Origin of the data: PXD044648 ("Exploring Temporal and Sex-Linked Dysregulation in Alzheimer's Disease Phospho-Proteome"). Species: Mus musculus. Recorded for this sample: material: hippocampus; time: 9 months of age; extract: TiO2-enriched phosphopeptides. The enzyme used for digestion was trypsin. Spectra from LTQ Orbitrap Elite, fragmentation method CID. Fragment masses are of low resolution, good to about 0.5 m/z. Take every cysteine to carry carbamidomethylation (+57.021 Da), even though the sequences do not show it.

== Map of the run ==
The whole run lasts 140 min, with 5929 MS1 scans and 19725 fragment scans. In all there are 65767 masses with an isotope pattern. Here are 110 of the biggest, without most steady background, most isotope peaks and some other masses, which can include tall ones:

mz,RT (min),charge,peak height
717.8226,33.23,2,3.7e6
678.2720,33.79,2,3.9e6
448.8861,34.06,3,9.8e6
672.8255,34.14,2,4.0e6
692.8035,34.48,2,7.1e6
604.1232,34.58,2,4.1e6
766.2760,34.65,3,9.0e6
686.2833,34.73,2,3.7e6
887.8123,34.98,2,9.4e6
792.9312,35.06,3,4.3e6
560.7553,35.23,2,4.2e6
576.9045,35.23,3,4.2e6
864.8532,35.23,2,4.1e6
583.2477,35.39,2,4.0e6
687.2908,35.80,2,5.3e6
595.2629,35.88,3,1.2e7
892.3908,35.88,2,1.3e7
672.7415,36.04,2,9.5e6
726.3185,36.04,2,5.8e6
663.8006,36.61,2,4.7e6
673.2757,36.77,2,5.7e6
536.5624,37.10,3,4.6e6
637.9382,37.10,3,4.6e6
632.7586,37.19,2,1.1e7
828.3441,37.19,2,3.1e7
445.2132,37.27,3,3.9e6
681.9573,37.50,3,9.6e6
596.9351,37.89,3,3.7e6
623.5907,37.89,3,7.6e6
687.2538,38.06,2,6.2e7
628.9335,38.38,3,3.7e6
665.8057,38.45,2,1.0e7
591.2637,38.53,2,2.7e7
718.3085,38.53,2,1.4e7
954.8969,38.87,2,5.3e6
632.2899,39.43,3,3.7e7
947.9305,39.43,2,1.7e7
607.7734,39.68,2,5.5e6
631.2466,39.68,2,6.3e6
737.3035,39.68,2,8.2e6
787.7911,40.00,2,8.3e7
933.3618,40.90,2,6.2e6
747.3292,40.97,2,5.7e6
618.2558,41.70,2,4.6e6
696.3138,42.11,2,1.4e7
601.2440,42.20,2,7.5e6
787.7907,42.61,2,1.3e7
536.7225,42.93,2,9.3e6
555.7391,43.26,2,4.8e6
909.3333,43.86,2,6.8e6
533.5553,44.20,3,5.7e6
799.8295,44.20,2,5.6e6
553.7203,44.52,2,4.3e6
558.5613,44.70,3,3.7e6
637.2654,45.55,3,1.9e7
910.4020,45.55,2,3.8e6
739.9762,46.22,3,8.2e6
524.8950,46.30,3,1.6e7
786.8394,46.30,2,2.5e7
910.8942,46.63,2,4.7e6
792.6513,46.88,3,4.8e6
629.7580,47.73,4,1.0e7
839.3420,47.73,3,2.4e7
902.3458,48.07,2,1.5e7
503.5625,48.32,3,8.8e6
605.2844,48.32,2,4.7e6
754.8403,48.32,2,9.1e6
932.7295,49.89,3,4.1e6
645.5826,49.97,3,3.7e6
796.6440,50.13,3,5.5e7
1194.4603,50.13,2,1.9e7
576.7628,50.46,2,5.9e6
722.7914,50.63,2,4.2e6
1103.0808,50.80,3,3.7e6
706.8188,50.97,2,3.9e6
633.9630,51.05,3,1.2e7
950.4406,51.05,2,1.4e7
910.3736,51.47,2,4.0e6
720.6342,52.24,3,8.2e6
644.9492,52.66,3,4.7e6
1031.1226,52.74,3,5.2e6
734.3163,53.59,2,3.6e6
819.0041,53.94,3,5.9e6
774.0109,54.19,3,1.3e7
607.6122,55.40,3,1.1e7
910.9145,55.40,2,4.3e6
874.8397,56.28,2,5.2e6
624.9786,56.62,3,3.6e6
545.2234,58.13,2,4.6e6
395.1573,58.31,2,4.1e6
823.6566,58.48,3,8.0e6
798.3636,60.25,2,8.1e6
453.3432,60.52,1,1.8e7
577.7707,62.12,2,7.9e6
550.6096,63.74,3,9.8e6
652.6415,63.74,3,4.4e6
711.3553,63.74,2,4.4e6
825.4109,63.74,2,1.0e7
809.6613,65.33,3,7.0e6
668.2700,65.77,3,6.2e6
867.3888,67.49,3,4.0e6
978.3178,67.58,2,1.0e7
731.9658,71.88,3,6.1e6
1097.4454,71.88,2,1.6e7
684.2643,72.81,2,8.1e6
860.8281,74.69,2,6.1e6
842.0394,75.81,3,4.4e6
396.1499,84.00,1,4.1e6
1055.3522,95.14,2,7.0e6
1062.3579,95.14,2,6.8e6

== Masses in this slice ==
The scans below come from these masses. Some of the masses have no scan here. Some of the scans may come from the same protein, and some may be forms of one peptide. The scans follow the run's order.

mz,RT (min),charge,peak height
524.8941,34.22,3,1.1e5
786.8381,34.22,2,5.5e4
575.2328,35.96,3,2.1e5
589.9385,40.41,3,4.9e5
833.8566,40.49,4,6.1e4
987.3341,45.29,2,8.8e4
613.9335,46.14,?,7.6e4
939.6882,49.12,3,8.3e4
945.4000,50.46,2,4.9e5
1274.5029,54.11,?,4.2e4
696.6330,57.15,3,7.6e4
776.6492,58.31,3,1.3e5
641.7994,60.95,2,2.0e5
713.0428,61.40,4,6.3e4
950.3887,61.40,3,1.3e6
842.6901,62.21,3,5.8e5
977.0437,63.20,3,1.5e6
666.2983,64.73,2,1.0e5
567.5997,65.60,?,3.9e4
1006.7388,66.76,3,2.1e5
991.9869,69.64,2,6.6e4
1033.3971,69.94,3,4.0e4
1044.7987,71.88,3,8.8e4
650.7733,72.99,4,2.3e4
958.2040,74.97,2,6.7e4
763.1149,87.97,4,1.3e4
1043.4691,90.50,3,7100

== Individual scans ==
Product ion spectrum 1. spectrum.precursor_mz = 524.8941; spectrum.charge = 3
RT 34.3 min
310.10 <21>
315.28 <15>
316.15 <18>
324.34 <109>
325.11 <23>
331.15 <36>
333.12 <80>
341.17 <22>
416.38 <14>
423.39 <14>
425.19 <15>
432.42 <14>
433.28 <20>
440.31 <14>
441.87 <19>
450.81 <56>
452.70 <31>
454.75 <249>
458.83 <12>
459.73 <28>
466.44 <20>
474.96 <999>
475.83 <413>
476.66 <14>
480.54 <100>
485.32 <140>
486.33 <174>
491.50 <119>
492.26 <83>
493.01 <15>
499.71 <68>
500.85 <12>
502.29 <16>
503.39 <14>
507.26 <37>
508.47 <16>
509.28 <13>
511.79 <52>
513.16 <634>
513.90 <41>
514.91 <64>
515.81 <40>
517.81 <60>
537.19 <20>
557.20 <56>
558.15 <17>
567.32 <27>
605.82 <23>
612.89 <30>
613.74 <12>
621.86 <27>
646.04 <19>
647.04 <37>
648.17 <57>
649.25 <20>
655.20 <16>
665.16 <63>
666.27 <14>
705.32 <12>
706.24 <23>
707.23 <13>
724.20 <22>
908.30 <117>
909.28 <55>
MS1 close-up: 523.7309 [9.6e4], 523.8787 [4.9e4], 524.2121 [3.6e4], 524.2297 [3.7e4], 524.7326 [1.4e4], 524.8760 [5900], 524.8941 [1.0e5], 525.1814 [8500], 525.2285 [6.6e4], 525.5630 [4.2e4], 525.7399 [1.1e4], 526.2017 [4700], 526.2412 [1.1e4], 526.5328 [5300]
Interpreted peaks:
y3 331.15
y6 724.20
y8 908.30
y8++ 454.75
y10++ 567.32
y6-H2O 706.24
b6-NH3 648.17
b6-H2O++ 324.34
b9-H3PO4++ 459.73
b6-NH3 isotope 649.25
y6-H2O isotope 707.23
y8 isotope 909.28
Interpretation: QSHSPQPSS[+79.9663]PEPSK
Confidence: 0.90
From: Junctophilin-1 (Jph1, Q9ET80)

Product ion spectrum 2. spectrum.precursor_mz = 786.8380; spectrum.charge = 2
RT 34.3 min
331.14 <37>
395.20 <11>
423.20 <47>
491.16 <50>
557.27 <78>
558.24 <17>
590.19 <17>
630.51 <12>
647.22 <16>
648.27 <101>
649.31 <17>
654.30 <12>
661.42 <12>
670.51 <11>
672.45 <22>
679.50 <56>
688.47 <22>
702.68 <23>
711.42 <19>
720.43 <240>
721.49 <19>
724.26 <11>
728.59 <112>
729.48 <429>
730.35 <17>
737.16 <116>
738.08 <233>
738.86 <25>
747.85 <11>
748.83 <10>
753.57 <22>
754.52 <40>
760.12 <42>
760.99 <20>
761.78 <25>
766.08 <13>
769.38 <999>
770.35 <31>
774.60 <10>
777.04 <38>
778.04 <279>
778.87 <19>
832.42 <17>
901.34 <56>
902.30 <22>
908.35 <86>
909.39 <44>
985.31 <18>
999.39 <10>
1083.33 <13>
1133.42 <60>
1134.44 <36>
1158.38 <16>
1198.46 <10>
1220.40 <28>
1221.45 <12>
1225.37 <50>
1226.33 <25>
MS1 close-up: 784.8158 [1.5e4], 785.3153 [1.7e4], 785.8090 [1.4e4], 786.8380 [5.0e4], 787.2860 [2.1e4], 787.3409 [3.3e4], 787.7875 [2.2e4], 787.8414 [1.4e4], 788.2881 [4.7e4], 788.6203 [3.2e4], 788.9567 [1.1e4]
Same neutral mass as scan 1, at another charge and at about the same time. Recurring here: that scan's y3, y6 and y8.
Interpreted peaks:
y3 331.14
y5 557.27
y6 724.26
y8 908.35
y10 1133.42
y11 1220.40
y12++ 679.50
b4-NH3 423.20
b6-NH3 648.27
b11-NH3 1225.37
prec-H3PO4++ 738.08
prec-H2O++ 778.04
y5 isotope 558.24
b6-NH3 isotope 649.31
y8 isotope 909.39
y10 isotope 1134.44
y11 isotope 1221.45
b11-NH3 isotope 1226.33
Interpretation: QSHSPQPSS[+79.9663]PEPSK
Confidence: 0.98
From: Junctophilin-1 (Jph1, Q9ET80)

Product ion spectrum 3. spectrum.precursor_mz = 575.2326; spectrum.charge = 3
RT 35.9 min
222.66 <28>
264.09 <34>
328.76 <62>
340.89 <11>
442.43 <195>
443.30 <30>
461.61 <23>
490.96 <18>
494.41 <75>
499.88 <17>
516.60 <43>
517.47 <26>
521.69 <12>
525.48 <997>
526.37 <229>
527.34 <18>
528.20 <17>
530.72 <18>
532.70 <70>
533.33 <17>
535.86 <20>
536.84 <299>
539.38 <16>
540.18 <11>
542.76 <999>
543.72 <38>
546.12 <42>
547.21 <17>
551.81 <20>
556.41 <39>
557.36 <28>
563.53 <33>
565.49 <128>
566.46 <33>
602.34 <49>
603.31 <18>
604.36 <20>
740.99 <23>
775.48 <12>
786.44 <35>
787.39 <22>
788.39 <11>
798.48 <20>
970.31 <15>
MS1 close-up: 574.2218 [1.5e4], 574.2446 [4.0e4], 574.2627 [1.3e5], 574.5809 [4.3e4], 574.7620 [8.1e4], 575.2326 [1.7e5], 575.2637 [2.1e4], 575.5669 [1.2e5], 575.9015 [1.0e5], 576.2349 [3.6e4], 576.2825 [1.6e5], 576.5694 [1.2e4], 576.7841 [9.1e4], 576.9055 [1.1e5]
Interpreted peaks:
y3++ 222.66
y5++ 328.76
y8++ 535.86
y12++ 740.99
y12+++ 494.41
y13++ 798.48
y13+++ 532.70
b9-H2O++ 442.43
b10-H3PO4 970.31
b10-H2O++ 525.48
prec-H3PO4+++ 542.76
Interpretation: AGDGSEHCSS[+79.9663]PDLRR
Confidence: 0.75
Alternative assignments: AGDGSEHCS[+79.9663]SPDLRR (confidence 0.20)
Positional isomers that this scan does not fully resolve.
From: Janus kinase and microtubule interacting protein 2 (Jakmip2, D3YXK0)

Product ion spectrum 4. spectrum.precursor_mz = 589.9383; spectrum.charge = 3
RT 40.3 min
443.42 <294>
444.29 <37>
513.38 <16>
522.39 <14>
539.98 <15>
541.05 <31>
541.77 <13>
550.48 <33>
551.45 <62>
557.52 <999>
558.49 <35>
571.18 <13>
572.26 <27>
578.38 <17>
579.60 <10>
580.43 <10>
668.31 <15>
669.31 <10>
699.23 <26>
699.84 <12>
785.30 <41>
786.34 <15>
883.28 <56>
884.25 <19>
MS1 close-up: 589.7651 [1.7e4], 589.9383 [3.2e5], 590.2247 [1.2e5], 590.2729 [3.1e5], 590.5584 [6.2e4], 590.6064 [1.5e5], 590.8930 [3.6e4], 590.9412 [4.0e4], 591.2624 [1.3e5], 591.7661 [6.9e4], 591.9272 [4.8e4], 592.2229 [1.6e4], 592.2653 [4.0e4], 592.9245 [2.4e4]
Interpreted peaks:
y8++ 443.42
b7 883.28
prec-H3PO4+++ 557.52
Interpretation: KNEREEPSNAELS[+79.9663]GK
Confidence: 0.35
Alternative assignments: CIS[+79.9663]MPVDISGLQGGPR selected as M+1 (confidence 0.10); KNEREEPS[+79.9663]NAELSGK (confidence 0.05); other (confidence 0.50)
From: SUN domain-containing ossification factor (Suco, Q8C341), if the peptide is right

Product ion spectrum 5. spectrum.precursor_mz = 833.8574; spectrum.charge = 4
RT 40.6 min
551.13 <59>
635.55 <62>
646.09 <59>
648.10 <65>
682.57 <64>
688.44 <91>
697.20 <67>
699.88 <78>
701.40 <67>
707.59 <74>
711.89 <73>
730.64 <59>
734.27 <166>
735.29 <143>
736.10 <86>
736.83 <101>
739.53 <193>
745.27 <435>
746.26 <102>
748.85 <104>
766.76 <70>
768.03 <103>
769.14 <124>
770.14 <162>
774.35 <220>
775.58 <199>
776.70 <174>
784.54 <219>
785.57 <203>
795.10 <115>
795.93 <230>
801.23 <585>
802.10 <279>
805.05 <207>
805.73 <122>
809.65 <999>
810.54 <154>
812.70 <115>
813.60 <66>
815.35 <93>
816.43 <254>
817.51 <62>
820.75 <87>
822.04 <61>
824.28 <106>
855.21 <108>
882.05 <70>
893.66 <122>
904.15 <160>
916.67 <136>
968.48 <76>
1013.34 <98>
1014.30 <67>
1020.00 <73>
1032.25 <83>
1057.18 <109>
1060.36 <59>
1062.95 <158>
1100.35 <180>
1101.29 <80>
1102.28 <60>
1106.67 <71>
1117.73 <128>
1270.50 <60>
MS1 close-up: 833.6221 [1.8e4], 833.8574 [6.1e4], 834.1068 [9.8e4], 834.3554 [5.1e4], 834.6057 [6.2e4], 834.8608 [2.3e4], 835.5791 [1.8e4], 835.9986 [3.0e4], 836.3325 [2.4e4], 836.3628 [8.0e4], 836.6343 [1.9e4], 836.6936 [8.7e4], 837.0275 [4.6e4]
Interpreted peaks:
y6 770.14
y8 1013.34
y9 1100.35
y11 1270.50
y12++ 699.88
b12++ 711.89
b15++ 904.15
b17++ 1032.25
b19+++ 745.27
b23+++ 893.66
b6-NH3 734.27
prec-H3PO4++++ 809.65
y8 isotope 1014.30
y9 isotope 1101.29
Interpretation: EREHQASQEAQQQQQQQGLSDQDS[+79.9663]PDEK
Confidence: 0.90
From: Transmembrane and coiled-coil domains protein 2 (Tmcc2, Q80W04)

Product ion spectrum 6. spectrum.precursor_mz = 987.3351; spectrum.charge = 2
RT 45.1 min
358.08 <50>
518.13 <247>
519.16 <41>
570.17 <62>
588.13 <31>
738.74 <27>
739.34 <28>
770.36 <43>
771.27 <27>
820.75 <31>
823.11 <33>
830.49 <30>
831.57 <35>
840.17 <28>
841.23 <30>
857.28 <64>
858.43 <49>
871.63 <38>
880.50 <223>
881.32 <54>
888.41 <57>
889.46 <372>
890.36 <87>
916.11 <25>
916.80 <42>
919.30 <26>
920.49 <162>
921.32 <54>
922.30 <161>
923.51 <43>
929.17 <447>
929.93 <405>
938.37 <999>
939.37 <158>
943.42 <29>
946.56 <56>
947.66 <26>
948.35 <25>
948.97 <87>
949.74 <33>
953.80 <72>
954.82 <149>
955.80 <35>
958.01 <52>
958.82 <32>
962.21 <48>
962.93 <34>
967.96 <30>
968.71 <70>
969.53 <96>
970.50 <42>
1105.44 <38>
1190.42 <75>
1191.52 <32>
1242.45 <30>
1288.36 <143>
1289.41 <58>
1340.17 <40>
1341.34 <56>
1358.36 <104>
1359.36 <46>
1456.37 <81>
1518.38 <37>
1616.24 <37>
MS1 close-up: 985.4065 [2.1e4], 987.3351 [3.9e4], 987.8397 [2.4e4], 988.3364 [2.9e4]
Interpreted peaks:
y3 358.08
y4 518.13
y7 857.28
y10 1288.36
b12 1456.37
b13 1616.24
y10-H3PO4 1190.42
b6-H3PO4 588.13
b12-H3PO4 1358.36
b13-H3PO4 1518.38
a8 922.30
prec-H3PO4++ 938.37
y4 isotope 519.16
y10 isotope 1289.41
b12-H3PO4 isotope 1359.36
Interpretation: S[+79.9663]ETSSNPS[+79.9663]S[+79.9663]PEICPNK
Confidence: 0.30
Alternative assignments: SETS[+79.9663]SNPS[+79.9663]S[+79.9663]PEICPNK (confidence 0.20); SET[+79.9663]SSNPS[+79.9663]S[+79.9663]PEICPNK (confidence 0.20); SETSS[+79.9663]NPS[+79.9663]S[+79.9663]PEICPNK (confidence 0.15)
Positional isomers that this scan does not fully resolve.
From: Rap1 GTPase-activating protein 2 (Rap1gap2, Q5SVL6)

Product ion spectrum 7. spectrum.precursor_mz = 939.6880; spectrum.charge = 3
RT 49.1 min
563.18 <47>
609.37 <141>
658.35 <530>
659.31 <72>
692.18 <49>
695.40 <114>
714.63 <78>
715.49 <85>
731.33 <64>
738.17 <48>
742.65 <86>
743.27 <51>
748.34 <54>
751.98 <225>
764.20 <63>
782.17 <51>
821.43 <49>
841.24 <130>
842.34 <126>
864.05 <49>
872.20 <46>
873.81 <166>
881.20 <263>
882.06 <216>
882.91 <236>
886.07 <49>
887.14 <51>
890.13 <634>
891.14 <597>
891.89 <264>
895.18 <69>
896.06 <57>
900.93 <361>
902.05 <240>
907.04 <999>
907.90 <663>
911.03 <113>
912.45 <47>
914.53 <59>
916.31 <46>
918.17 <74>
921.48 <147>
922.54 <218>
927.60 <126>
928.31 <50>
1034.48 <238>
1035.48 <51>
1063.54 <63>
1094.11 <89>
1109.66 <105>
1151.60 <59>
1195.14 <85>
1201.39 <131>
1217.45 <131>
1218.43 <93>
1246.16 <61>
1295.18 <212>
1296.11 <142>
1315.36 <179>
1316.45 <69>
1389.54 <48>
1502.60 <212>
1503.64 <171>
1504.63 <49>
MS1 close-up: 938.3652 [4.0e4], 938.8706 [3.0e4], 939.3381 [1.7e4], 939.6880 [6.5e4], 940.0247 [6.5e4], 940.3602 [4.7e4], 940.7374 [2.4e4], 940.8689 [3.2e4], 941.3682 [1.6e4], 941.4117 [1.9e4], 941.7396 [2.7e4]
Interpreted peaks:
y5 563.18
y6 692.18
y11 1315.36
y11++ 658.35
y20++ 1094.11
y21++ 1151.60
y22++ 1195.14
y24++ 1295.18
b14 1389.54
b14++ 695.40
b15 1502.60
b20++ 1063.54
y10-NH3 1201.39
y24-H3PO4++ 1246.16
b12++ or y11-H3PO4++ 609.37
b15++ or y14-H3PO4++ 751.98
y16-H2O++ or y25-H2O+++ 900.93
b12 or y11-H3PO4 1217.45
prec-H3PO4+++ 907.04
y11 isotope 1316.45
b15 isotope 1503.64
Interpretation: VESLSDGSSHM[+15.9949]AGDLPS[+79.9663]DEDEGEDDK
Confidence: 0.90
From: Zinc finger and BTB domain-containing protein 18 (Zbtb18, Q9WUK6)

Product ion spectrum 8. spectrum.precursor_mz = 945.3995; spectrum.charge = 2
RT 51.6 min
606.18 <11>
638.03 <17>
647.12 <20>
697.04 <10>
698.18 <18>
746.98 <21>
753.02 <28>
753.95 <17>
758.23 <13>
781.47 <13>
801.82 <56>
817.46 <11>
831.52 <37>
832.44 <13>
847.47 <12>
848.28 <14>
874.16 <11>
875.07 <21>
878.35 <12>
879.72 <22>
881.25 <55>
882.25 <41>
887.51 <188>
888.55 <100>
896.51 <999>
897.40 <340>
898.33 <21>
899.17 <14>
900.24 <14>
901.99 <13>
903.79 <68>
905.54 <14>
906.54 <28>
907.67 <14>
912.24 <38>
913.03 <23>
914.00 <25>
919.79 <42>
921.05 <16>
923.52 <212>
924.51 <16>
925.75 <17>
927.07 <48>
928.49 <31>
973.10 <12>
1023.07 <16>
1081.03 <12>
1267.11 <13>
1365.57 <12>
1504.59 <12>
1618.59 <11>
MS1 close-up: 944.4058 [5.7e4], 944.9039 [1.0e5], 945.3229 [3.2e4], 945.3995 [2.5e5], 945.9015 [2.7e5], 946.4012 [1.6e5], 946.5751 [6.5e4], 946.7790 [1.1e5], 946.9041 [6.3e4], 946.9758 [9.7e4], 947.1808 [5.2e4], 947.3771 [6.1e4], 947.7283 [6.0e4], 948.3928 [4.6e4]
Interpreted peaks:
b8 887.51
y7-H2O 928.49
y8-H3PO4 905.54
prec-H3PO4++ 896.51
b8 isotope 888.55
Interpretation: TGEPDEEEGTFRS[+79.9663]SIR
Confidence: 0.40
Alternative assignments: TGEPDEEEGTFRSS[+79.9663]IR (confidence 0.40); TGEPDEEEGT[+79.9663]FRSSIR (confidence 0.20)
Positional isomers that this scan does not fully resolve.
From: Phospholemman (Fxyd1, Q9Z239)

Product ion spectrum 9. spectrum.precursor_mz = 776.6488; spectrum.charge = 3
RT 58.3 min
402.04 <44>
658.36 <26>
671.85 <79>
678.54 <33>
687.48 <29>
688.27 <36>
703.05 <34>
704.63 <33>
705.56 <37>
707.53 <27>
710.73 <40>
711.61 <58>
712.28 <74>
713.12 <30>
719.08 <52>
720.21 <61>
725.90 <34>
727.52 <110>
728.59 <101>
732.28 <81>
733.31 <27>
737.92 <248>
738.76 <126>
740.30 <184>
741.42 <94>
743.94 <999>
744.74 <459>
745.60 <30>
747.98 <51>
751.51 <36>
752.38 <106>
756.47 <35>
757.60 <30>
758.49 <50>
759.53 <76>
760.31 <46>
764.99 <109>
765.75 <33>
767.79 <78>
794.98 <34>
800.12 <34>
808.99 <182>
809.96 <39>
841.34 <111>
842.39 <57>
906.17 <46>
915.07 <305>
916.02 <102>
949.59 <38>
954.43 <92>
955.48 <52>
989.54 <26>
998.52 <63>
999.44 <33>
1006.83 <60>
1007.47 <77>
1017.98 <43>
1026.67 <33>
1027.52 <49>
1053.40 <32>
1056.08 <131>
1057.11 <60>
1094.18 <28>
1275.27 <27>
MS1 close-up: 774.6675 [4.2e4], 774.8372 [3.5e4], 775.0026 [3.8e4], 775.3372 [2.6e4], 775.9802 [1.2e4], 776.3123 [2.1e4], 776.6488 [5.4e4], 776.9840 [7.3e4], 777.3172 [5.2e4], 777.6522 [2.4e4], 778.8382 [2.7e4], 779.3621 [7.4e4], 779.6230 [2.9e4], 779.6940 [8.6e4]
Interpreted peaks:
y6 740.30
y7 841.34
y8 954.43
y14++ 808.99
y16++ 915.07
y17++ 998.52
y18++ 1056.08
b11 1275.27
y17-H3PO4++ 949.59
b4-H3PO4 402.04
prec-H3PO4+++ 743.94
y6 isotope 741.42
y7 isotope 842.39
y8 isotope 955.48
Interpretation: GCDS[+79.9663]PDPDTSYVLTPHTEEK
Confidence: 0.99
From: Isoform 3 of Myocyte-specific enhancer factor 2A (Mef2a, Q60929-3)

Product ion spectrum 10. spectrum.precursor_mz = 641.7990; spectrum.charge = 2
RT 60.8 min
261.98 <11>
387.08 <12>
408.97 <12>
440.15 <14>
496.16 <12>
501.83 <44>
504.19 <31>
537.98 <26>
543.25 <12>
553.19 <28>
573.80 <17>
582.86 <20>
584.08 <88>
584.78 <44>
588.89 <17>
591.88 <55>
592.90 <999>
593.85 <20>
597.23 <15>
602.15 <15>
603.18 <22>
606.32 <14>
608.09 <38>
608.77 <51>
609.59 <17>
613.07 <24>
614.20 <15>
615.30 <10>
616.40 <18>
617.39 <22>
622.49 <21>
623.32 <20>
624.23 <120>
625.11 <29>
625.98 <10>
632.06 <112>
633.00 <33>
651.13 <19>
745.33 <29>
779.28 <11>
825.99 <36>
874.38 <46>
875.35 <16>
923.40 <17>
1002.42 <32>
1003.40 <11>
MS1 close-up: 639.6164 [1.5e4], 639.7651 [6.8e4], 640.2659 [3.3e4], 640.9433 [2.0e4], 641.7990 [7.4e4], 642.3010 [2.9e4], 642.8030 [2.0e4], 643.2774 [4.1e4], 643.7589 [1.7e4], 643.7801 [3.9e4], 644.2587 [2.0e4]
Interpreted peaks:
y4 504.19
y6 745.33
y7 874.38
y8 1002.42
y8++ 501.83
b4 537.98
b6 779.28
b4-H3PO4 440.15
b5-H3PO4 553.19
b8-H3PO4 923.40
prec-H3PO4++ 592.90
y7 isotope 875.35
Interpretation: S[+79.9663]IQEIQELDK
Confidence: 0.99
From: Rho GDP-dissociation inhibitor 1 (Arhgdia, Q99PT1)

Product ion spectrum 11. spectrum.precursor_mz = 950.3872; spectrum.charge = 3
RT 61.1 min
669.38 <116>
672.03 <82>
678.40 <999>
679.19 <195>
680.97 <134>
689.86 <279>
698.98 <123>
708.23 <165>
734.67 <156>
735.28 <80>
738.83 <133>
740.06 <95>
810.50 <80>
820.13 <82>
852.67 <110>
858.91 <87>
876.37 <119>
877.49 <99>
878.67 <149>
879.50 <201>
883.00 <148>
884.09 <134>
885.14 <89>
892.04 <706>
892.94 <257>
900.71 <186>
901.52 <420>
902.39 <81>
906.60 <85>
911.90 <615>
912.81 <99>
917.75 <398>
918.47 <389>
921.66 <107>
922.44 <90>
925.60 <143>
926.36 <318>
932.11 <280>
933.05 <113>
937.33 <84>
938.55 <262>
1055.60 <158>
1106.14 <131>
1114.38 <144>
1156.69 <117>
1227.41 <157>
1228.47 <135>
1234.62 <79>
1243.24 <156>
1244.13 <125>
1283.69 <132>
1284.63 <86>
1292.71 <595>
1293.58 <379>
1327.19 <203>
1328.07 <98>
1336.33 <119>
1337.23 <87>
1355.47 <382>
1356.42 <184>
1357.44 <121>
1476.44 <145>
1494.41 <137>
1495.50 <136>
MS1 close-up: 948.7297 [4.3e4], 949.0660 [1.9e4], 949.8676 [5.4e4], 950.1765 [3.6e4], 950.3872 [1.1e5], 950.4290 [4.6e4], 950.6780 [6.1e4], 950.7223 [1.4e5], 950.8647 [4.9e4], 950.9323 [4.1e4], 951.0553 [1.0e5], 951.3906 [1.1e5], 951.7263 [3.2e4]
Interpreted peaks:
y10 1114.38
y13 1355.47
y13++ 678.40
y25+++ 921.66
b13 1494.41
b23++ 1243.24
b24++ 1292.71
b25++ 1336.33
y6-H2O 708.23
b13-H3PO4++ 698.98
b6-H2O or y14++ 735.28
b24-H2O++ or b12-H3PO4 1283.69
prec-H3PO4+++ 917.75
y13 isotope 1356.42
b13 isotope 1495.50
Interpretation: SRTLS[+79.9663]QSSES[+79.9663]GTLPSGPPGHTMEVSC
Confidence: 0.10
Alternative assignments: SRTLSQSS[+79.9663]ES[+79.9663]GTLPSGPPGHTMEVSC (confidence 0.05); S[+79.9663]RTLS[+79.9663]QSSESGTLPSGPPGHTMEVSC (confidence 0.05); SRTLSQS[+79.9663]SES[+79.9663]GTLPSGPPGHTMEVSC (confidence 0.05); other (confidence 0.75)
Positional isomers that this scan does not fully resolve.
From: Protein NDRG2 (Ndrg2, Q9QYG0), if the peptide is right

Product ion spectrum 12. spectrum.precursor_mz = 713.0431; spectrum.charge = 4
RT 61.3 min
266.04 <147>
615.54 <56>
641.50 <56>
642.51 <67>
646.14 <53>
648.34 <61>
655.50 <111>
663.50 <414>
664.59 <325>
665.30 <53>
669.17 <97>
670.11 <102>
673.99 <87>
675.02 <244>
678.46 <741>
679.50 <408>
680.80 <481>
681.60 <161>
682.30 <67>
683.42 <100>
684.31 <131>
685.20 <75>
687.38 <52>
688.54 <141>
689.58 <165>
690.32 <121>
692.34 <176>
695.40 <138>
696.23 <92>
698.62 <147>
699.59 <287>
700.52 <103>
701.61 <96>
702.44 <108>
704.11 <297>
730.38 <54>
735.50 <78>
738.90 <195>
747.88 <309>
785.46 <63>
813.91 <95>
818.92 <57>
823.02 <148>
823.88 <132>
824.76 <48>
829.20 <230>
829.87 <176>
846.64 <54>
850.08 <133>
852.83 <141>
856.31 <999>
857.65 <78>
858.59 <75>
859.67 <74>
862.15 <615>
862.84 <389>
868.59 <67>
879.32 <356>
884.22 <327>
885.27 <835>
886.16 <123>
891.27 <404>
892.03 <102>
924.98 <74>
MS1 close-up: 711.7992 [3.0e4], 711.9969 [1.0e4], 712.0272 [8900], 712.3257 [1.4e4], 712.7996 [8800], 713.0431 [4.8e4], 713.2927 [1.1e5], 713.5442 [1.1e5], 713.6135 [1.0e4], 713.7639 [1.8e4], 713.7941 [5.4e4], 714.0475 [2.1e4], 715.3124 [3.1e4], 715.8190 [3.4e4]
Interpreted peaks:
y2 266.04
y13++ 678.46
y15++ 785.46
y16++ 813.91
b13++ 747.88
b24+++ 862.15
b25+++ 891.27
b6-H3PO4 655.50
b12-H3PO4++ 642.51
b13-H2O++ 738.90
prec-H3PO4++++ 688.54
Interpretation: SRTLS[+79.9663]QSSES[+79.9663]GTLPSGPPGHTMEVSC
Confidence: 0.10
Alternative assignments: SRTLSQS[+79.9663]SES[+79.9663]GTLPSGPPGHTMEVSC (confidence 0.10); SRTLSQSS[+79.9663]ES[+79.9663]GTLPSGPPGHTMEVSC (confidence 0.10); SRTLS[+79.9663]QSS[+79.9663]ESGTLPSGPPGHTMEVSC (confidence 0.05); other (confidence 0.65)
Positional isomers that this scan does not fully resolve.
From: Protein NDRG2 (Ndrg2, Q9QYG0), if the peptide is right

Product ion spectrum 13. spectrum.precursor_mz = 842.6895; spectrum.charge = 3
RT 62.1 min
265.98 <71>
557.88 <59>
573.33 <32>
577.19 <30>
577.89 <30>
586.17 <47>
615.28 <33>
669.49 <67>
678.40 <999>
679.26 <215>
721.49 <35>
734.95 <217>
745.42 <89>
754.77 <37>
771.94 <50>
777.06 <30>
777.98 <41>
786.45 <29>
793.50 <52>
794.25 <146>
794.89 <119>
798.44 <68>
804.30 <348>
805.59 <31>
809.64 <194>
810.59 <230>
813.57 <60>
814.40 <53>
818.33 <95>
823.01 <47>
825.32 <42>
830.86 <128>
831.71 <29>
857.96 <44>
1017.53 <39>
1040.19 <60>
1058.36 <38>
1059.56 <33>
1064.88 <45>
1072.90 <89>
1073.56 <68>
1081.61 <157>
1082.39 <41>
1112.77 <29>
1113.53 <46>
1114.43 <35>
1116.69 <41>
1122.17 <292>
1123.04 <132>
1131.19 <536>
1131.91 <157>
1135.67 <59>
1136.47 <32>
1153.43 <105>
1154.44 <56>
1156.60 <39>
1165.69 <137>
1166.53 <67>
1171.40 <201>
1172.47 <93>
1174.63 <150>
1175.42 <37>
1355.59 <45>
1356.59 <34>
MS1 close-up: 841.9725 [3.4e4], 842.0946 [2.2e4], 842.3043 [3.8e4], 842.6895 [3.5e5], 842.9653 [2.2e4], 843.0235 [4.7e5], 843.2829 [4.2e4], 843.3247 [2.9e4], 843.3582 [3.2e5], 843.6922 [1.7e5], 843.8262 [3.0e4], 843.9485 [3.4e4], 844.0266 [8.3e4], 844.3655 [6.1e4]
Interpreted peaks:
y2 265.98
y14++ 734.95
y22++ 1116.69
b10 1058.36
b16++ 804.30
b21++ 1081.61
b22++ 1131.19
b23++ 1174.63
b16-H3PO4++ 754.77
b16-H2O++ 794.89
b22-H2O++ 1122.17
b23-H2O++ 1165.69
y13++ or b13++ 678.40
b11-H2O or y11-H2O 1153.43
y11 or b11 1171.40
Interpretation: T[+79.9663]LSQSSESGTLPSGPPGHTMEVSC
Confidence: 0.35
Alternative assignments: TLS[+79.9663]QSSESGTLPSGPPGHTMEVSC (confidence 0.20); TLSQS[+79.9663]SESGTLPSGPPGHTMEVSC (confidence 0.20); TLSQSS[+79.9663]ESGTLPSGPPGHTMEVSC (confidence 0.10); other (confidence 0.15)
Positional isomers that this scan does not fully resolve.
From: Protein NDRG2 (Ndrg2, Q9QYG0)

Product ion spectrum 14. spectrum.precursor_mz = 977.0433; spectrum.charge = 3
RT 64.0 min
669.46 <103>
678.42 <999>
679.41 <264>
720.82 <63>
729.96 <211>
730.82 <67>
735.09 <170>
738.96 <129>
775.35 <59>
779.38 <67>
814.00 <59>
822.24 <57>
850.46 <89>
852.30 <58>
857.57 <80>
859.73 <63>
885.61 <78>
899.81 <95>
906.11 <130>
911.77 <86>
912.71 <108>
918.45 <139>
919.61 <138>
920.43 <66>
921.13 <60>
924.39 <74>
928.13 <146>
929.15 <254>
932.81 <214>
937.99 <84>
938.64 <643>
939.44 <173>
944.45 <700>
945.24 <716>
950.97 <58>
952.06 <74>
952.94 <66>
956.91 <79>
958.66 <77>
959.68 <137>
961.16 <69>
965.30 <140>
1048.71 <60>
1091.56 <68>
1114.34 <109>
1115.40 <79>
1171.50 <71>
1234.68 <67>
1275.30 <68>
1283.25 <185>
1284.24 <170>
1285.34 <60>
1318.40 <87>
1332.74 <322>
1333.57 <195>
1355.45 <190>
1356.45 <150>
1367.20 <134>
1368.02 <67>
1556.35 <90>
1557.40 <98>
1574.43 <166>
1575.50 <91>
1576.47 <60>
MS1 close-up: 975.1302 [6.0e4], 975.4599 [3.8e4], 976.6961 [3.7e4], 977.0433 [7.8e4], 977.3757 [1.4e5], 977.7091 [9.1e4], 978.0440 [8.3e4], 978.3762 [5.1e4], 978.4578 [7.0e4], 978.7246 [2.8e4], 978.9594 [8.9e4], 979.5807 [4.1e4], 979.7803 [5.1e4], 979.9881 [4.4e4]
Interpreted peaks:
y10 1114.34
y11 1171.50
y13 1355.45
y13++ 678.42
y14++ 735.09
y16++ 814.00
y17++ 857.57
b13 1574.43
b23++ 1283.25
b24++ 1332.74
y13-H2O++ 669.46
b7-H3PO4 822.24
b13-H3PO4++ 738.96
b16-H3PO4++ 859.73
b25-H2O++ 1367.20
prec-H3PO4+++ 944.45
y10 isotope 1115.40
y13 isotope 1356.45
b13 isotope 1575.50
Interpretation: SRTLS[+79.9663]QS[+79.9663]S[+79.9663]ESGTLPSGPPGHTMEVSC
Confidence: 0.10
Alternative assignments: S[+79.9663]RTLS[+79.9663]QSS[+79.9663]ESGTLPSGPPGHTMEVSC (confidence 0.05); S[+79.9663]RTLSQS[+79.9663]S[+79.9663]ESGTLPSGPPGHTMEVSC (confidence 0.05); SRT[+79.9663]LS[+79.9663]QSS[+79.9663]ESGTLPSGPPGHTMEVSC (confidence 0.05); other (confidence 0.75)
Positional isomers that this scan does not fully resolve.
From: Protein NDRG2 (Ndrg2, Q9QYG0), if the peptide is right

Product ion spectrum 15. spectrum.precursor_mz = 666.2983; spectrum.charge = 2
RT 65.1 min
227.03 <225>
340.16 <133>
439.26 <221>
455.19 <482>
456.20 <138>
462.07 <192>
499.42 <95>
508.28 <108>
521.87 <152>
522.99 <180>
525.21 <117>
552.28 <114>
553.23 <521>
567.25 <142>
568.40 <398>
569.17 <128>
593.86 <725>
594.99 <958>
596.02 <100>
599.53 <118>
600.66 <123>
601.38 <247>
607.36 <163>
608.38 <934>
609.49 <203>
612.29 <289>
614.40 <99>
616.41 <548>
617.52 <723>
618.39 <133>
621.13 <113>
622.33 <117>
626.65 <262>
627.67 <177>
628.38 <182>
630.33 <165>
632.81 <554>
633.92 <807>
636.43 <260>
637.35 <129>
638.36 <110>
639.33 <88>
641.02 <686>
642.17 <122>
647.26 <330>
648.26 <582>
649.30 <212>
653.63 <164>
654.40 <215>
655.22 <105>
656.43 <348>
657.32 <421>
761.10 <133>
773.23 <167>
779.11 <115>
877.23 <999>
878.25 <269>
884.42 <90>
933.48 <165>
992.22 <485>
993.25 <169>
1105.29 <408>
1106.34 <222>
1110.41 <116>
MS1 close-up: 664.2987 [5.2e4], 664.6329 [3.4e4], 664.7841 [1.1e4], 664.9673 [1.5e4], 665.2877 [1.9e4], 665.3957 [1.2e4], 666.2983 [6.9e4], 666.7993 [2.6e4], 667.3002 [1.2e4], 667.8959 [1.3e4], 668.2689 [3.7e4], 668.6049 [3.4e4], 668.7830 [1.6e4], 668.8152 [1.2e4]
Interpreted peaks:
y7 877.23
y7++ 439.26
y8 992.22
y9 1105.29
y9++ 553.23
b2 227.03
b3 340.16
b4 455.19
b5 552.28
prec-H3PO4++ 617.52
prec-H2O++ 657.32
b4 isotope 456.20
y7 isotope 878.25
y8 isotope 993.25
y9 isotope 1106.34
Interpretation: LLLDPSS[+79.9663]T[+79.9663]PTK
Confidence: 0.60
Alternative assignments: LLLDPSST[+79.9663]PT[+79.9663]K (confidence 0.15); LLLDPSS[+79.9663]TPT[+79.9663]K (confidence 0.10); LLLDPS[+79.9663]ST[+79.9663]PTK (confidence 0.05)
Positional isomers that this scan does not fully resolve.
From: Ragulator complex protein LAMTOR1 (Lamtor1, Q9CQ22)

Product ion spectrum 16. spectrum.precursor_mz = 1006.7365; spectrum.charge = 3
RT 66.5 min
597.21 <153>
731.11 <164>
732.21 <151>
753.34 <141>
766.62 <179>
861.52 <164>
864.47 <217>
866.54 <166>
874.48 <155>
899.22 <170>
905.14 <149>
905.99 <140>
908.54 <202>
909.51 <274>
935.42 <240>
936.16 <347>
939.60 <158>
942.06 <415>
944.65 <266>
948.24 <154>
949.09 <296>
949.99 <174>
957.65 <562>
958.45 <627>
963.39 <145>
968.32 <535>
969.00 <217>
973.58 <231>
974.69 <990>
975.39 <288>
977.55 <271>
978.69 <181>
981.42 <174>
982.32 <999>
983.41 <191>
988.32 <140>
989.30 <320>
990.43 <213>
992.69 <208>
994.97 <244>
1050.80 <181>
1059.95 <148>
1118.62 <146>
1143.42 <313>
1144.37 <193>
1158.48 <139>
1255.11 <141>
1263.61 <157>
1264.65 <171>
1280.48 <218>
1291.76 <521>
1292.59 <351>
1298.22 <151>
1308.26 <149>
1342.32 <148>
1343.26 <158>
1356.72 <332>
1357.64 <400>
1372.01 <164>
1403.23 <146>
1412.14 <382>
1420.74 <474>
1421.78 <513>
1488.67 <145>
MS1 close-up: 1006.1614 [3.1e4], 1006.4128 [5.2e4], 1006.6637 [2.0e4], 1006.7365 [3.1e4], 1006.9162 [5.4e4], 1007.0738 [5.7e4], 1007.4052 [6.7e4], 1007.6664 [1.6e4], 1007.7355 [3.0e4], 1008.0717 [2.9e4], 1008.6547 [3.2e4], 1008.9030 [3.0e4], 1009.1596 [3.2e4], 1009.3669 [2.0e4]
Interpreted peaks:
y10 1158.48
y22++ 1143.42
y25++ 1291.76
y26++ 1342.32
b8 861.52
b9 958.45
b15++ 731.11
b16++ 766.62
b18++ 866.54
b21++ 1059.95
b24++ 1263.61
b28++ 1420.74
b10-H3PO4 975.39
b25-H2O++ 1298.22
Interpretation: S[+79.9663]PATPQAKPDGAAGMAAEEEEDEYSGGLC
Confidence: 0.60
Alternative assignments: SPAT[+79.9663]PQAKPDGAAGMAAEEEEDEYSGGLC (confidence 0.40)
Positional isomers that this scan does not fully resolve.
From: Gamma-soluble NSF attachment protein (Napg, Q9CWZ7)

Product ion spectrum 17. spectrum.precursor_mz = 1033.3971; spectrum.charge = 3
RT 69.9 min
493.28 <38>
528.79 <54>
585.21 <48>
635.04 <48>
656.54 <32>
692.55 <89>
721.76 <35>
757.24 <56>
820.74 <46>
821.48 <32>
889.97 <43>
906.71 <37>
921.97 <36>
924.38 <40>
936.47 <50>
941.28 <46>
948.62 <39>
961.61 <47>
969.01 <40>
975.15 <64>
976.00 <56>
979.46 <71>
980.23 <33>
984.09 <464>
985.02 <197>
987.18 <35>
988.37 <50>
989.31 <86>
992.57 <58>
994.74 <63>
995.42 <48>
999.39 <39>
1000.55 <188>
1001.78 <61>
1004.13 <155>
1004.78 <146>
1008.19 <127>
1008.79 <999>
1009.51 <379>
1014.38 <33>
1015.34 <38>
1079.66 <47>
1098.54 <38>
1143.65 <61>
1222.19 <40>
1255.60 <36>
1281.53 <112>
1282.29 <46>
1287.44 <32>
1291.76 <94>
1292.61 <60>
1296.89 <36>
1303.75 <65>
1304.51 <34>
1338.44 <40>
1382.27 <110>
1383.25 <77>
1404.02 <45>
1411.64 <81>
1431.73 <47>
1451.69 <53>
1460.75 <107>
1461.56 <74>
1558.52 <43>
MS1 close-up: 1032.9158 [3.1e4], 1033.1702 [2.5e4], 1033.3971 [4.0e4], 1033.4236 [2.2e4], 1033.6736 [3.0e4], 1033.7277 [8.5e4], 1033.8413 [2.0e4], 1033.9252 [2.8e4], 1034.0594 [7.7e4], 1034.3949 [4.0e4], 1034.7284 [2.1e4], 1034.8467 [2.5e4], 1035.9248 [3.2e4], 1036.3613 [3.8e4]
Interpreted peaks:
y5 493.28
y11 1287.44
y14 1558.52
y22++ 1143.65
y25++ 1291.76
y26++ 1382.27
b8 941.28
b12 1281.53
b23++ 1222.19
b27++ 1404.02
b28++ 1460.75
b8-NH3 924.38
b14-H3PO4++ 656.54
b15-H3PO4++ 721.76
b16-H3PO4++ 757.24
b19-H3PO4++ 921.97
b28-H3PO4++ 1411.64
Interpretation: S[+79.9663]PAT[+79.9663]PQAKPDGAAGMAAEEEEDEYSGGLC
Confidence: 0.90
From: Gamma-soluble NSF attachment protein (Napg, Q9CWZ7)

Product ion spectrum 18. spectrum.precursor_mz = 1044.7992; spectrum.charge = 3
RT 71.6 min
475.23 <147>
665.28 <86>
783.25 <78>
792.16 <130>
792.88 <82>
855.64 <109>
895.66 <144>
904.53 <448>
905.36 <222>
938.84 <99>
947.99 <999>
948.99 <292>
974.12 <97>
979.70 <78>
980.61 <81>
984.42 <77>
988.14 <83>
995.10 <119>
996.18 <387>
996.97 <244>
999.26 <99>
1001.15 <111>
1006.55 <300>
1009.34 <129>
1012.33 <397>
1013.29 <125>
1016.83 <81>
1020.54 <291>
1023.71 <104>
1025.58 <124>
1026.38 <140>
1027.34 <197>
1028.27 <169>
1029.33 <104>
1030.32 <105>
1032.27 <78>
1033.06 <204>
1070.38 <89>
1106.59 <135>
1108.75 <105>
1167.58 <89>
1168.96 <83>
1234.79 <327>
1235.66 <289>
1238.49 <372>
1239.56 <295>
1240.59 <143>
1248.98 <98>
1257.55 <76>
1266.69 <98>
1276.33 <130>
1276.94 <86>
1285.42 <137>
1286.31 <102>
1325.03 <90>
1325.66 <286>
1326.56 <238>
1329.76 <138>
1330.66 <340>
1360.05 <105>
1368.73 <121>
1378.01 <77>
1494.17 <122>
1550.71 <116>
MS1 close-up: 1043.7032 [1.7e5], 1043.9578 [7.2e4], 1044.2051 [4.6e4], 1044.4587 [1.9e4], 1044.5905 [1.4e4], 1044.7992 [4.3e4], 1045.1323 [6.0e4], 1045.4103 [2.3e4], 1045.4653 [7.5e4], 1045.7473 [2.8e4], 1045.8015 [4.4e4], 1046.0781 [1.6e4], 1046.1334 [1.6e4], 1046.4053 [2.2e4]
Interpreted peaks:
y6 665.28
y14++ 792.16
y17++ 904.53
y18++ 947.99
y20++ 1033.06
y24++ 1257.55
b11 1238.49
b12 1325.66
b15 1550.71
b22++ 1168.96
b23++ 1234.79
y20-H3PO4++ 984.42
b24-H3PO4++ 1276.33
y17-H3PO4++ or y16++ 855.64
b24++ or b25-H3PO4++ 1325.03
prec-H3PO4+++ 1012.33
b11 isotope 1239.56
b12 isotope 1326.56
Interpretation: QVVEYYASQGISPGAPRPST[+79.9663]PAMT[+79.9663]PSPSP
Confidence: 0.20
Alternative assignments: QVVEYYASQGISPGAPRPST[+79.9663]PAMTPSPS[+79.9663]P (confidence 0.15); QVVEYYASQGISPGAPRPST[+79.9663]PAMTPS[+79.9663]PSP (confidence 0.15); QVVEYYASQGISPGAPRPS[+79.9663]TPAMT[+79.9663]PSPSP (confidence 0.10); other (confidence 0.40)
Positional isomers that this scan does not fully resolve.
From: Copine-6 (Cpne6, Q9Z140), if the peptide is right

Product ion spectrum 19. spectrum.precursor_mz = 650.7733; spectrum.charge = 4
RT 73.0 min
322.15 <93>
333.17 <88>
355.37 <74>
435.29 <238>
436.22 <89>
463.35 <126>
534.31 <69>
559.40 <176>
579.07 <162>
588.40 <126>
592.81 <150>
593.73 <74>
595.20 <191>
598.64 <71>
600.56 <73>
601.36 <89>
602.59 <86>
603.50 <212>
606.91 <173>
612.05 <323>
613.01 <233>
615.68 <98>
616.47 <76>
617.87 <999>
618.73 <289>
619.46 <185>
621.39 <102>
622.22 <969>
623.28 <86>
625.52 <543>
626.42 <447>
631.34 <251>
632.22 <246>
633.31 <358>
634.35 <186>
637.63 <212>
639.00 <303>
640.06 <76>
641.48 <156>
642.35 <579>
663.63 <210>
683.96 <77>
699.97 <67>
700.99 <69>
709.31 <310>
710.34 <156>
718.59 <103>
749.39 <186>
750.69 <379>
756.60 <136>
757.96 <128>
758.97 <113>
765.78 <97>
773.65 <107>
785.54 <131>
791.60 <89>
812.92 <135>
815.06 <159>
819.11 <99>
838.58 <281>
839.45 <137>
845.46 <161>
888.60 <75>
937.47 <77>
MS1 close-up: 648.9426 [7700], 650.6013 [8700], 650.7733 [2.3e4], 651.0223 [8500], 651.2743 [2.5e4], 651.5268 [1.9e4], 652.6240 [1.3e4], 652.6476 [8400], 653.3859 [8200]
Interpreted peaks:
y2 333.17
y4 595.20
y5 709.31
y5++ 355.37
y7++ 463.35
b16-H2O++ 937.47
b16-H3PO4+++ 598.64
b14++ or y6 838.58
y5 isotope 710.34
Interpretation: DLQRPDSEHAFS[+79.9663]PDSENFDWK
Confidence: 0.60
Alternative assignments: DLQRPDS[+79.9663]EHAFSPDSENFDWK (confidence 0.35)
Positional isomers that this scan does not fully resolve.
From: a variant or close relative of Adenomatous polyposis coli protein (Apc, Q61315)

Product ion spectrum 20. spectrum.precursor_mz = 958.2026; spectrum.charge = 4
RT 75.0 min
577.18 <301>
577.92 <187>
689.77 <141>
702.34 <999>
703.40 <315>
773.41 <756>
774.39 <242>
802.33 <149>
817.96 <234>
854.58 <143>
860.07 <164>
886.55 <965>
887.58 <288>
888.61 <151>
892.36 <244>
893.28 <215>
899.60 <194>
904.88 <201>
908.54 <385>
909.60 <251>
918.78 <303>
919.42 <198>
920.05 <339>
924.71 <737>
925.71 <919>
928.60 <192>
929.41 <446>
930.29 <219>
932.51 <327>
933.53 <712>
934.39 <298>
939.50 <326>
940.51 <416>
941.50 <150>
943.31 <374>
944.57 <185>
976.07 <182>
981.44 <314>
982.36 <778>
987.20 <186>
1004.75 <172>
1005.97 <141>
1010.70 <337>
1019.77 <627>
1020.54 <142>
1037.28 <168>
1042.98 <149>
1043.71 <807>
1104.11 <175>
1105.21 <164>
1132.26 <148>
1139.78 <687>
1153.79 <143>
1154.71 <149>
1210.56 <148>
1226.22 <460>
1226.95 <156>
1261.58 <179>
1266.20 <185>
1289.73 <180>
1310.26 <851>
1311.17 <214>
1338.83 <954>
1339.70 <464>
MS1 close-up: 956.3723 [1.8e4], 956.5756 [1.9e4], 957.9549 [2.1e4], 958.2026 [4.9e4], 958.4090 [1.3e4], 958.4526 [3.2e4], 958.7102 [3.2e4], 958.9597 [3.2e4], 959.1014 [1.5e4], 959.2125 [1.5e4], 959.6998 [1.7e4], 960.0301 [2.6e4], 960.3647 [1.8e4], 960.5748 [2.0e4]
Interpreted peaks:
y6 702.34
y7 773.41
y8 886.55
y11 1153.79
y12 1210.56
y31+++ 1139.78
b8 919.42
b21++ 1226.22
b23++ 1310.26
b24++ 1338.83
b28+++ 1019.77
b9-H3PO4 908.54
b24-H3PO4++ 1289.73
prec-H3PO4++++ 933.53
y6 isotope 703.40
y7 isotope 774.39
b9-H3PO4 isotope 909.60
Interpretation: VEAIPNS[+79.9663]KSEEETS[+79.9663]PLVTHQNPAGPVAIAPELESK selected as M+1
Confidence: 0.40
Alternative assignments: VEAIPNSKS[+79.9663]EEETS[+79.9663]PLVTHQNPAGPVAIAPELESK selected as M+1 (confidence 0.20); VEAIPNSKSEEET[+79.9663]S[+79.9663]PLVTHQNPAGPVAIAPELESK selected as M+1 (confidence 0.10); VEAIPNSKSEEETS[+79.9663]PLVT[+79.9663]HQNPAGPVAIAPELESK selected as M+1 (confidence 0.05); other (confidence 0.25)
Positional isomers that this scan does not fully resolve.
From: Neutral amino acid transporter A (Slc1a4, O35874), if the peptide is right

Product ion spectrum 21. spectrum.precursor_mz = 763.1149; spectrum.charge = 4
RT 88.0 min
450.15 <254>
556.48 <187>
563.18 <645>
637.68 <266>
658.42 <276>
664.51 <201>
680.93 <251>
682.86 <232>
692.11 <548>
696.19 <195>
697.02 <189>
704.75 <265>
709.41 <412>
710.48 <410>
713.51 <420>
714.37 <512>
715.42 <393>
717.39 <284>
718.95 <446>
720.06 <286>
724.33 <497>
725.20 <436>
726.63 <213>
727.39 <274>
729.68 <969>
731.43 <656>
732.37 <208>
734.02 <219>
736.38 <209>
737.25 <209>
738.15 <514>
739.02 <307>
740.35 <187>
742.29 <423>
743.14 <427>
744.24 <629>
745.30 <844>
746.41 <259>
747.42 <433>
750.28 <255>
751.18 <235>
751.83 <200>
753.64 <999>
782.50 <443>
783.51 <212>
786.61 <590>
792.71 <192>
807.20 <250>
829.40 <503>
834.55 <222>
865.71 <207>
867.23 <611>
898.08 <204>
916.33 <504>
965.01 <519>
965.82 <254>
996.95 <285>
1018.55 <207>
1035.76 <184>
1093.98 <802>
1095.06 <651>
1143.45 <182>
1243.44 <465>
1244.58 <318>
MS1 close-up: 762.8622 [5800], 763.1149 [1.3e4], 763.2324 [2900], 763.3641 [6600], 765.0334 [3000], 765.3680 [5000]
Interpreted peaks:
y3 450.15
y4 563.18
y15++ 867.23
b14++ 743.14
b18++ 965.01
b20++ 1093.98
b23++ 1243.44
b7-NH3 750.28
b8-H3PO4 740.35
b13-H3PO4++ 658.42
b14-H2O++ 734.02
b21++ or b11-NH3 1143.45
Interpretation: SLSSS[+79.9663]PQAQPPRPAELSDEEVAELFQR selected as M+1
Confidence: 0.50
Alternative assignments: S[+79.9663]LSSSPQAQPPRPAELSDEEVAELFQR selected as M+1 (confidence 0.15); SLSS[+79.9663]SPQAQPPRPAELSDEEVAELFQR selected as M+1 (confidence 0.15); SLS[+79.9663]SSPQAQPPRPAELSDEEVAELFQR selected as M+1 (confidence 0.10)
Positional isomers that this scan does not fully resolve.
From: GRIP1-associated protein 1 (Gripap1, Q8VD04)

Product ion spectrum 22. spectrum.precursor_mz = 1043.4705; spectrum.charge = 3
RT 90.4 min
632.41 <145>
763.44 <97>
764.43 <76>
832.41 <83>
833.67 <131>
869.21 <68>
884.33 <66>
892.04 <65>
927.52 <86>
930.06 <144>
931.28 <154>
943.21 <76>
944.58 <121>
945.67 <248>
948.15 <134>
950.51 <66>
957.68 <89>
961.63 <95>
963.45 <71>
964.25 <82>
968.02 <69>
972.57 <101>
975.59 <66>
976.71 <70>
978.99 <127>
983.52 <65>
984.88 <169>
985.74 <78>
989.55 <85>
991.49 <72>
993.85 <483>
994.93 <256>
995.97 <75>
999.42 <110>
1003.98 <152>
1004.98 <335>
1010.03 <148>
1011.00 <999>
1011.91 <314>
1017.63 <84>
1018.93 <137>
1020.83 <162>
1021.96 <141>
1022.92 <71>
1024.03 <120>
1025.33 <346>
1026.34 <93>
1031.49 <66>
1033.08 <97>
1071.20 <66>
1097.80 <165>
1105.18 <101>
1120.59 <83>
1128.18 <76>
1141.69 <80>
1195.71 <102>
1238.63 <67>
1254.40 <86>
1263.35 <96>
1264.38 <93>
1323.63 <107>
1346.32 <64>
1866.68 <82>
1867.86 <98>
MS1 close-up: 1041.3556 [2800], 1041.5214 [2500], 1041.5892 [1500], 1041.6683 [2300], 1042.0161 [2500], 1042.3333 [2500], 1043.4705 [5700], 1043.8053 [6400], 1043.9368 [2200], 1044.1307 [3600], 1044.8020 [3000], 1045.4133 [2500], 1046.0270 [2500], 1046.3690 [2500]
Interpreted peaks:
y6 763.44
y8 991.49
y9 1120.59
y17++ 993.85
y20++ 1141.69
y22++ 1254.40
y25+++ 950.51
b18++ 1004.98
y18-H2O++ 1033.08
b19-H3PO4++ 1020.83
prec-H3PO4+++ 1011.00
Interpretation: S[+79.9663]LSSS[+79.9663]PQAQPPRPAELSDEEVAELFQR
Confidence: 0.30
Alternative assignments: SLS[+79.9663]SS[+79.9663]PQAQPPRPAELSDEEVAELFQR (confidence 0.15); SLSS[+79.9663]S[+79.9663]PQAQPPRPAELSDEEVAELFQR (confidence 0.15); S[+79.9663]LSS[+79.9663]SPQAQPPRPAELSDEEVAELFQR (confidence 0.10); other (confidence 0.30)
Positional isomers that this scan does not fully resolve.
From: GRIP1-associated protein 1 (Gripap1, Q8VD04), if the peptide is right

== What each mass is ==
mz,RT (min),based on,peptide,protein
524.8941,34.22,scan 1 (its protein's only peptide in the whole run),QSHSPQPSS[+79.9663]PEPSK,Jph1 (rests on one peptide)
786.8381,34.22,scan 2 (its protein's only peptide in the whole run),QSHSPQPSS[+79.9663]PEPSK,Jph1 (rests on one peptide)
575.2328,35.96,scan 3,AGDGSEHCSS[+79.9663]PDLRR (site uncertain),Jakmip2
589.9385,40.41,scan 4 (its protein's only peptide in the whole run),KNEREEPSNAELS[+79.9663]GK (only a guess),"Suco, if the peptide is right (rests on one peptide)"
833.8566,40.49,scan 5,EREHQASQEAQQQQQQQGLSDQDS[+79.9663]PDEK,Tmcc2
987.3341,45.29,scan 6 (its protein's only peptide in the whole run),S[+79.9663]ETSSNPS[+79.9663]S[+79.9663]PEICPNK (site uncertain),Rap1gap2 (rests on one peptide)
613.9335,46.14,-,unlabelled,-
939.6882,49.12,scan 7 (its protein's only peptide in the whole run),VESLSDGSSHM[+15.9949]AGDLPS[+79.9663]DEDEGEDDK,Zbtb18 (rests on one peptide)
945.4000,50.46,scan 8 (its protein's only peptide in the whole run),TGEPDEEEGTFRS[+79.9663]SIR (site uncertain),Fxyd1 (rests on one peptide)
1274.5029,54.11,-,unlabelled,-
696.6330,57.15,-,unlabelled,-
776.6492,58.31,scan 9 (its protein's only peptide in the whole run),GCDS[+79.9663]PDPDTSYVLTPHTEEK,Mef2a (rests on one peptide)
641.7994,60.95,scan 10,S[+79.9663]IQEIQELDK,Arhgdia
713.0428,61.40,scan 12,SRTLS[+79.9663]QSSES[+79.9663]GTLPSGPPGHTMEVSC (only a guess),"Ndrg2, if the peptide is right"
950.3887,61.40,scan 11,SRTLS[+79.9663]QSSES[+79.9663]GTLPSGPPGHTMEVSC (only a guess),"Ndrg2, if the peptide is right"
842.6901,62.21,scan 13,T[+79.9663]LSQSSESGTLPSGPPGHTMEVSC (site uncertain),Ndrg2
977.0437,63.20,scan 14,SRTLS[+79.9663]QS[+79.9663]S[+79.9663]ESGTLPSGPPGHTMEVSC (only a guess),"Ndrg2, if the peptide is right"
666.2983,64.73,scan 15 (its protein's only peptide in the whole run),LLLDPSS[+79.9663]T[+79.9663]PTK (site uncertain),Lamtor1 (rests on one peptide)
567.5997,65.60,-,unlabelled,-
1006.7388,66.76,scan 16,S[+79.9663]PATPQAKPDGAAGMAAEEEEDEYSGGLC (site uncertain),Napg
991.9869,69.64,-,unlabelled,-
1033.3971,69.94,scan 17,S[+79.9663]PAT[+79.9663]PQAKPDGAAGMAAEEEEDEYSGGLC,Napg
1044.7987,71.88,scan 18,QVVEYYASQGISPGAPRPST[+79.9663]PAMT[+79.9663]PSPSP (only a guess),"Cpne6, if the peptide is right"
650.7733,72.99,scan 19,DLQRPDSEHAFS[+79.9663]PDSENFDWK (site uncertain),a variant or close relative of Apc
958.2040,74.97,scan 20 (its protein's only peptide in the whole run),VEAIPNS[+79.9663]KSEEETS[+79.9663]PLVTHQNPAGPVAIAPELESK selected as M+1 (only a guess),"Slc1a4, if the peptide is right (rests on one peptide)"
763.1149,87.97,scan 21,SLSSS[+79.9663]PQAQPPRPAELSDEEVAELFQR selected as M+1 (site uncertain),Gripap1
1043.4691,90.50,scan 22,S[+79.9663]LSSS[+79.9663]PQAQPPRPAELSDEEVAELFQR (only a guess),"Gripap1, if the peptide is right"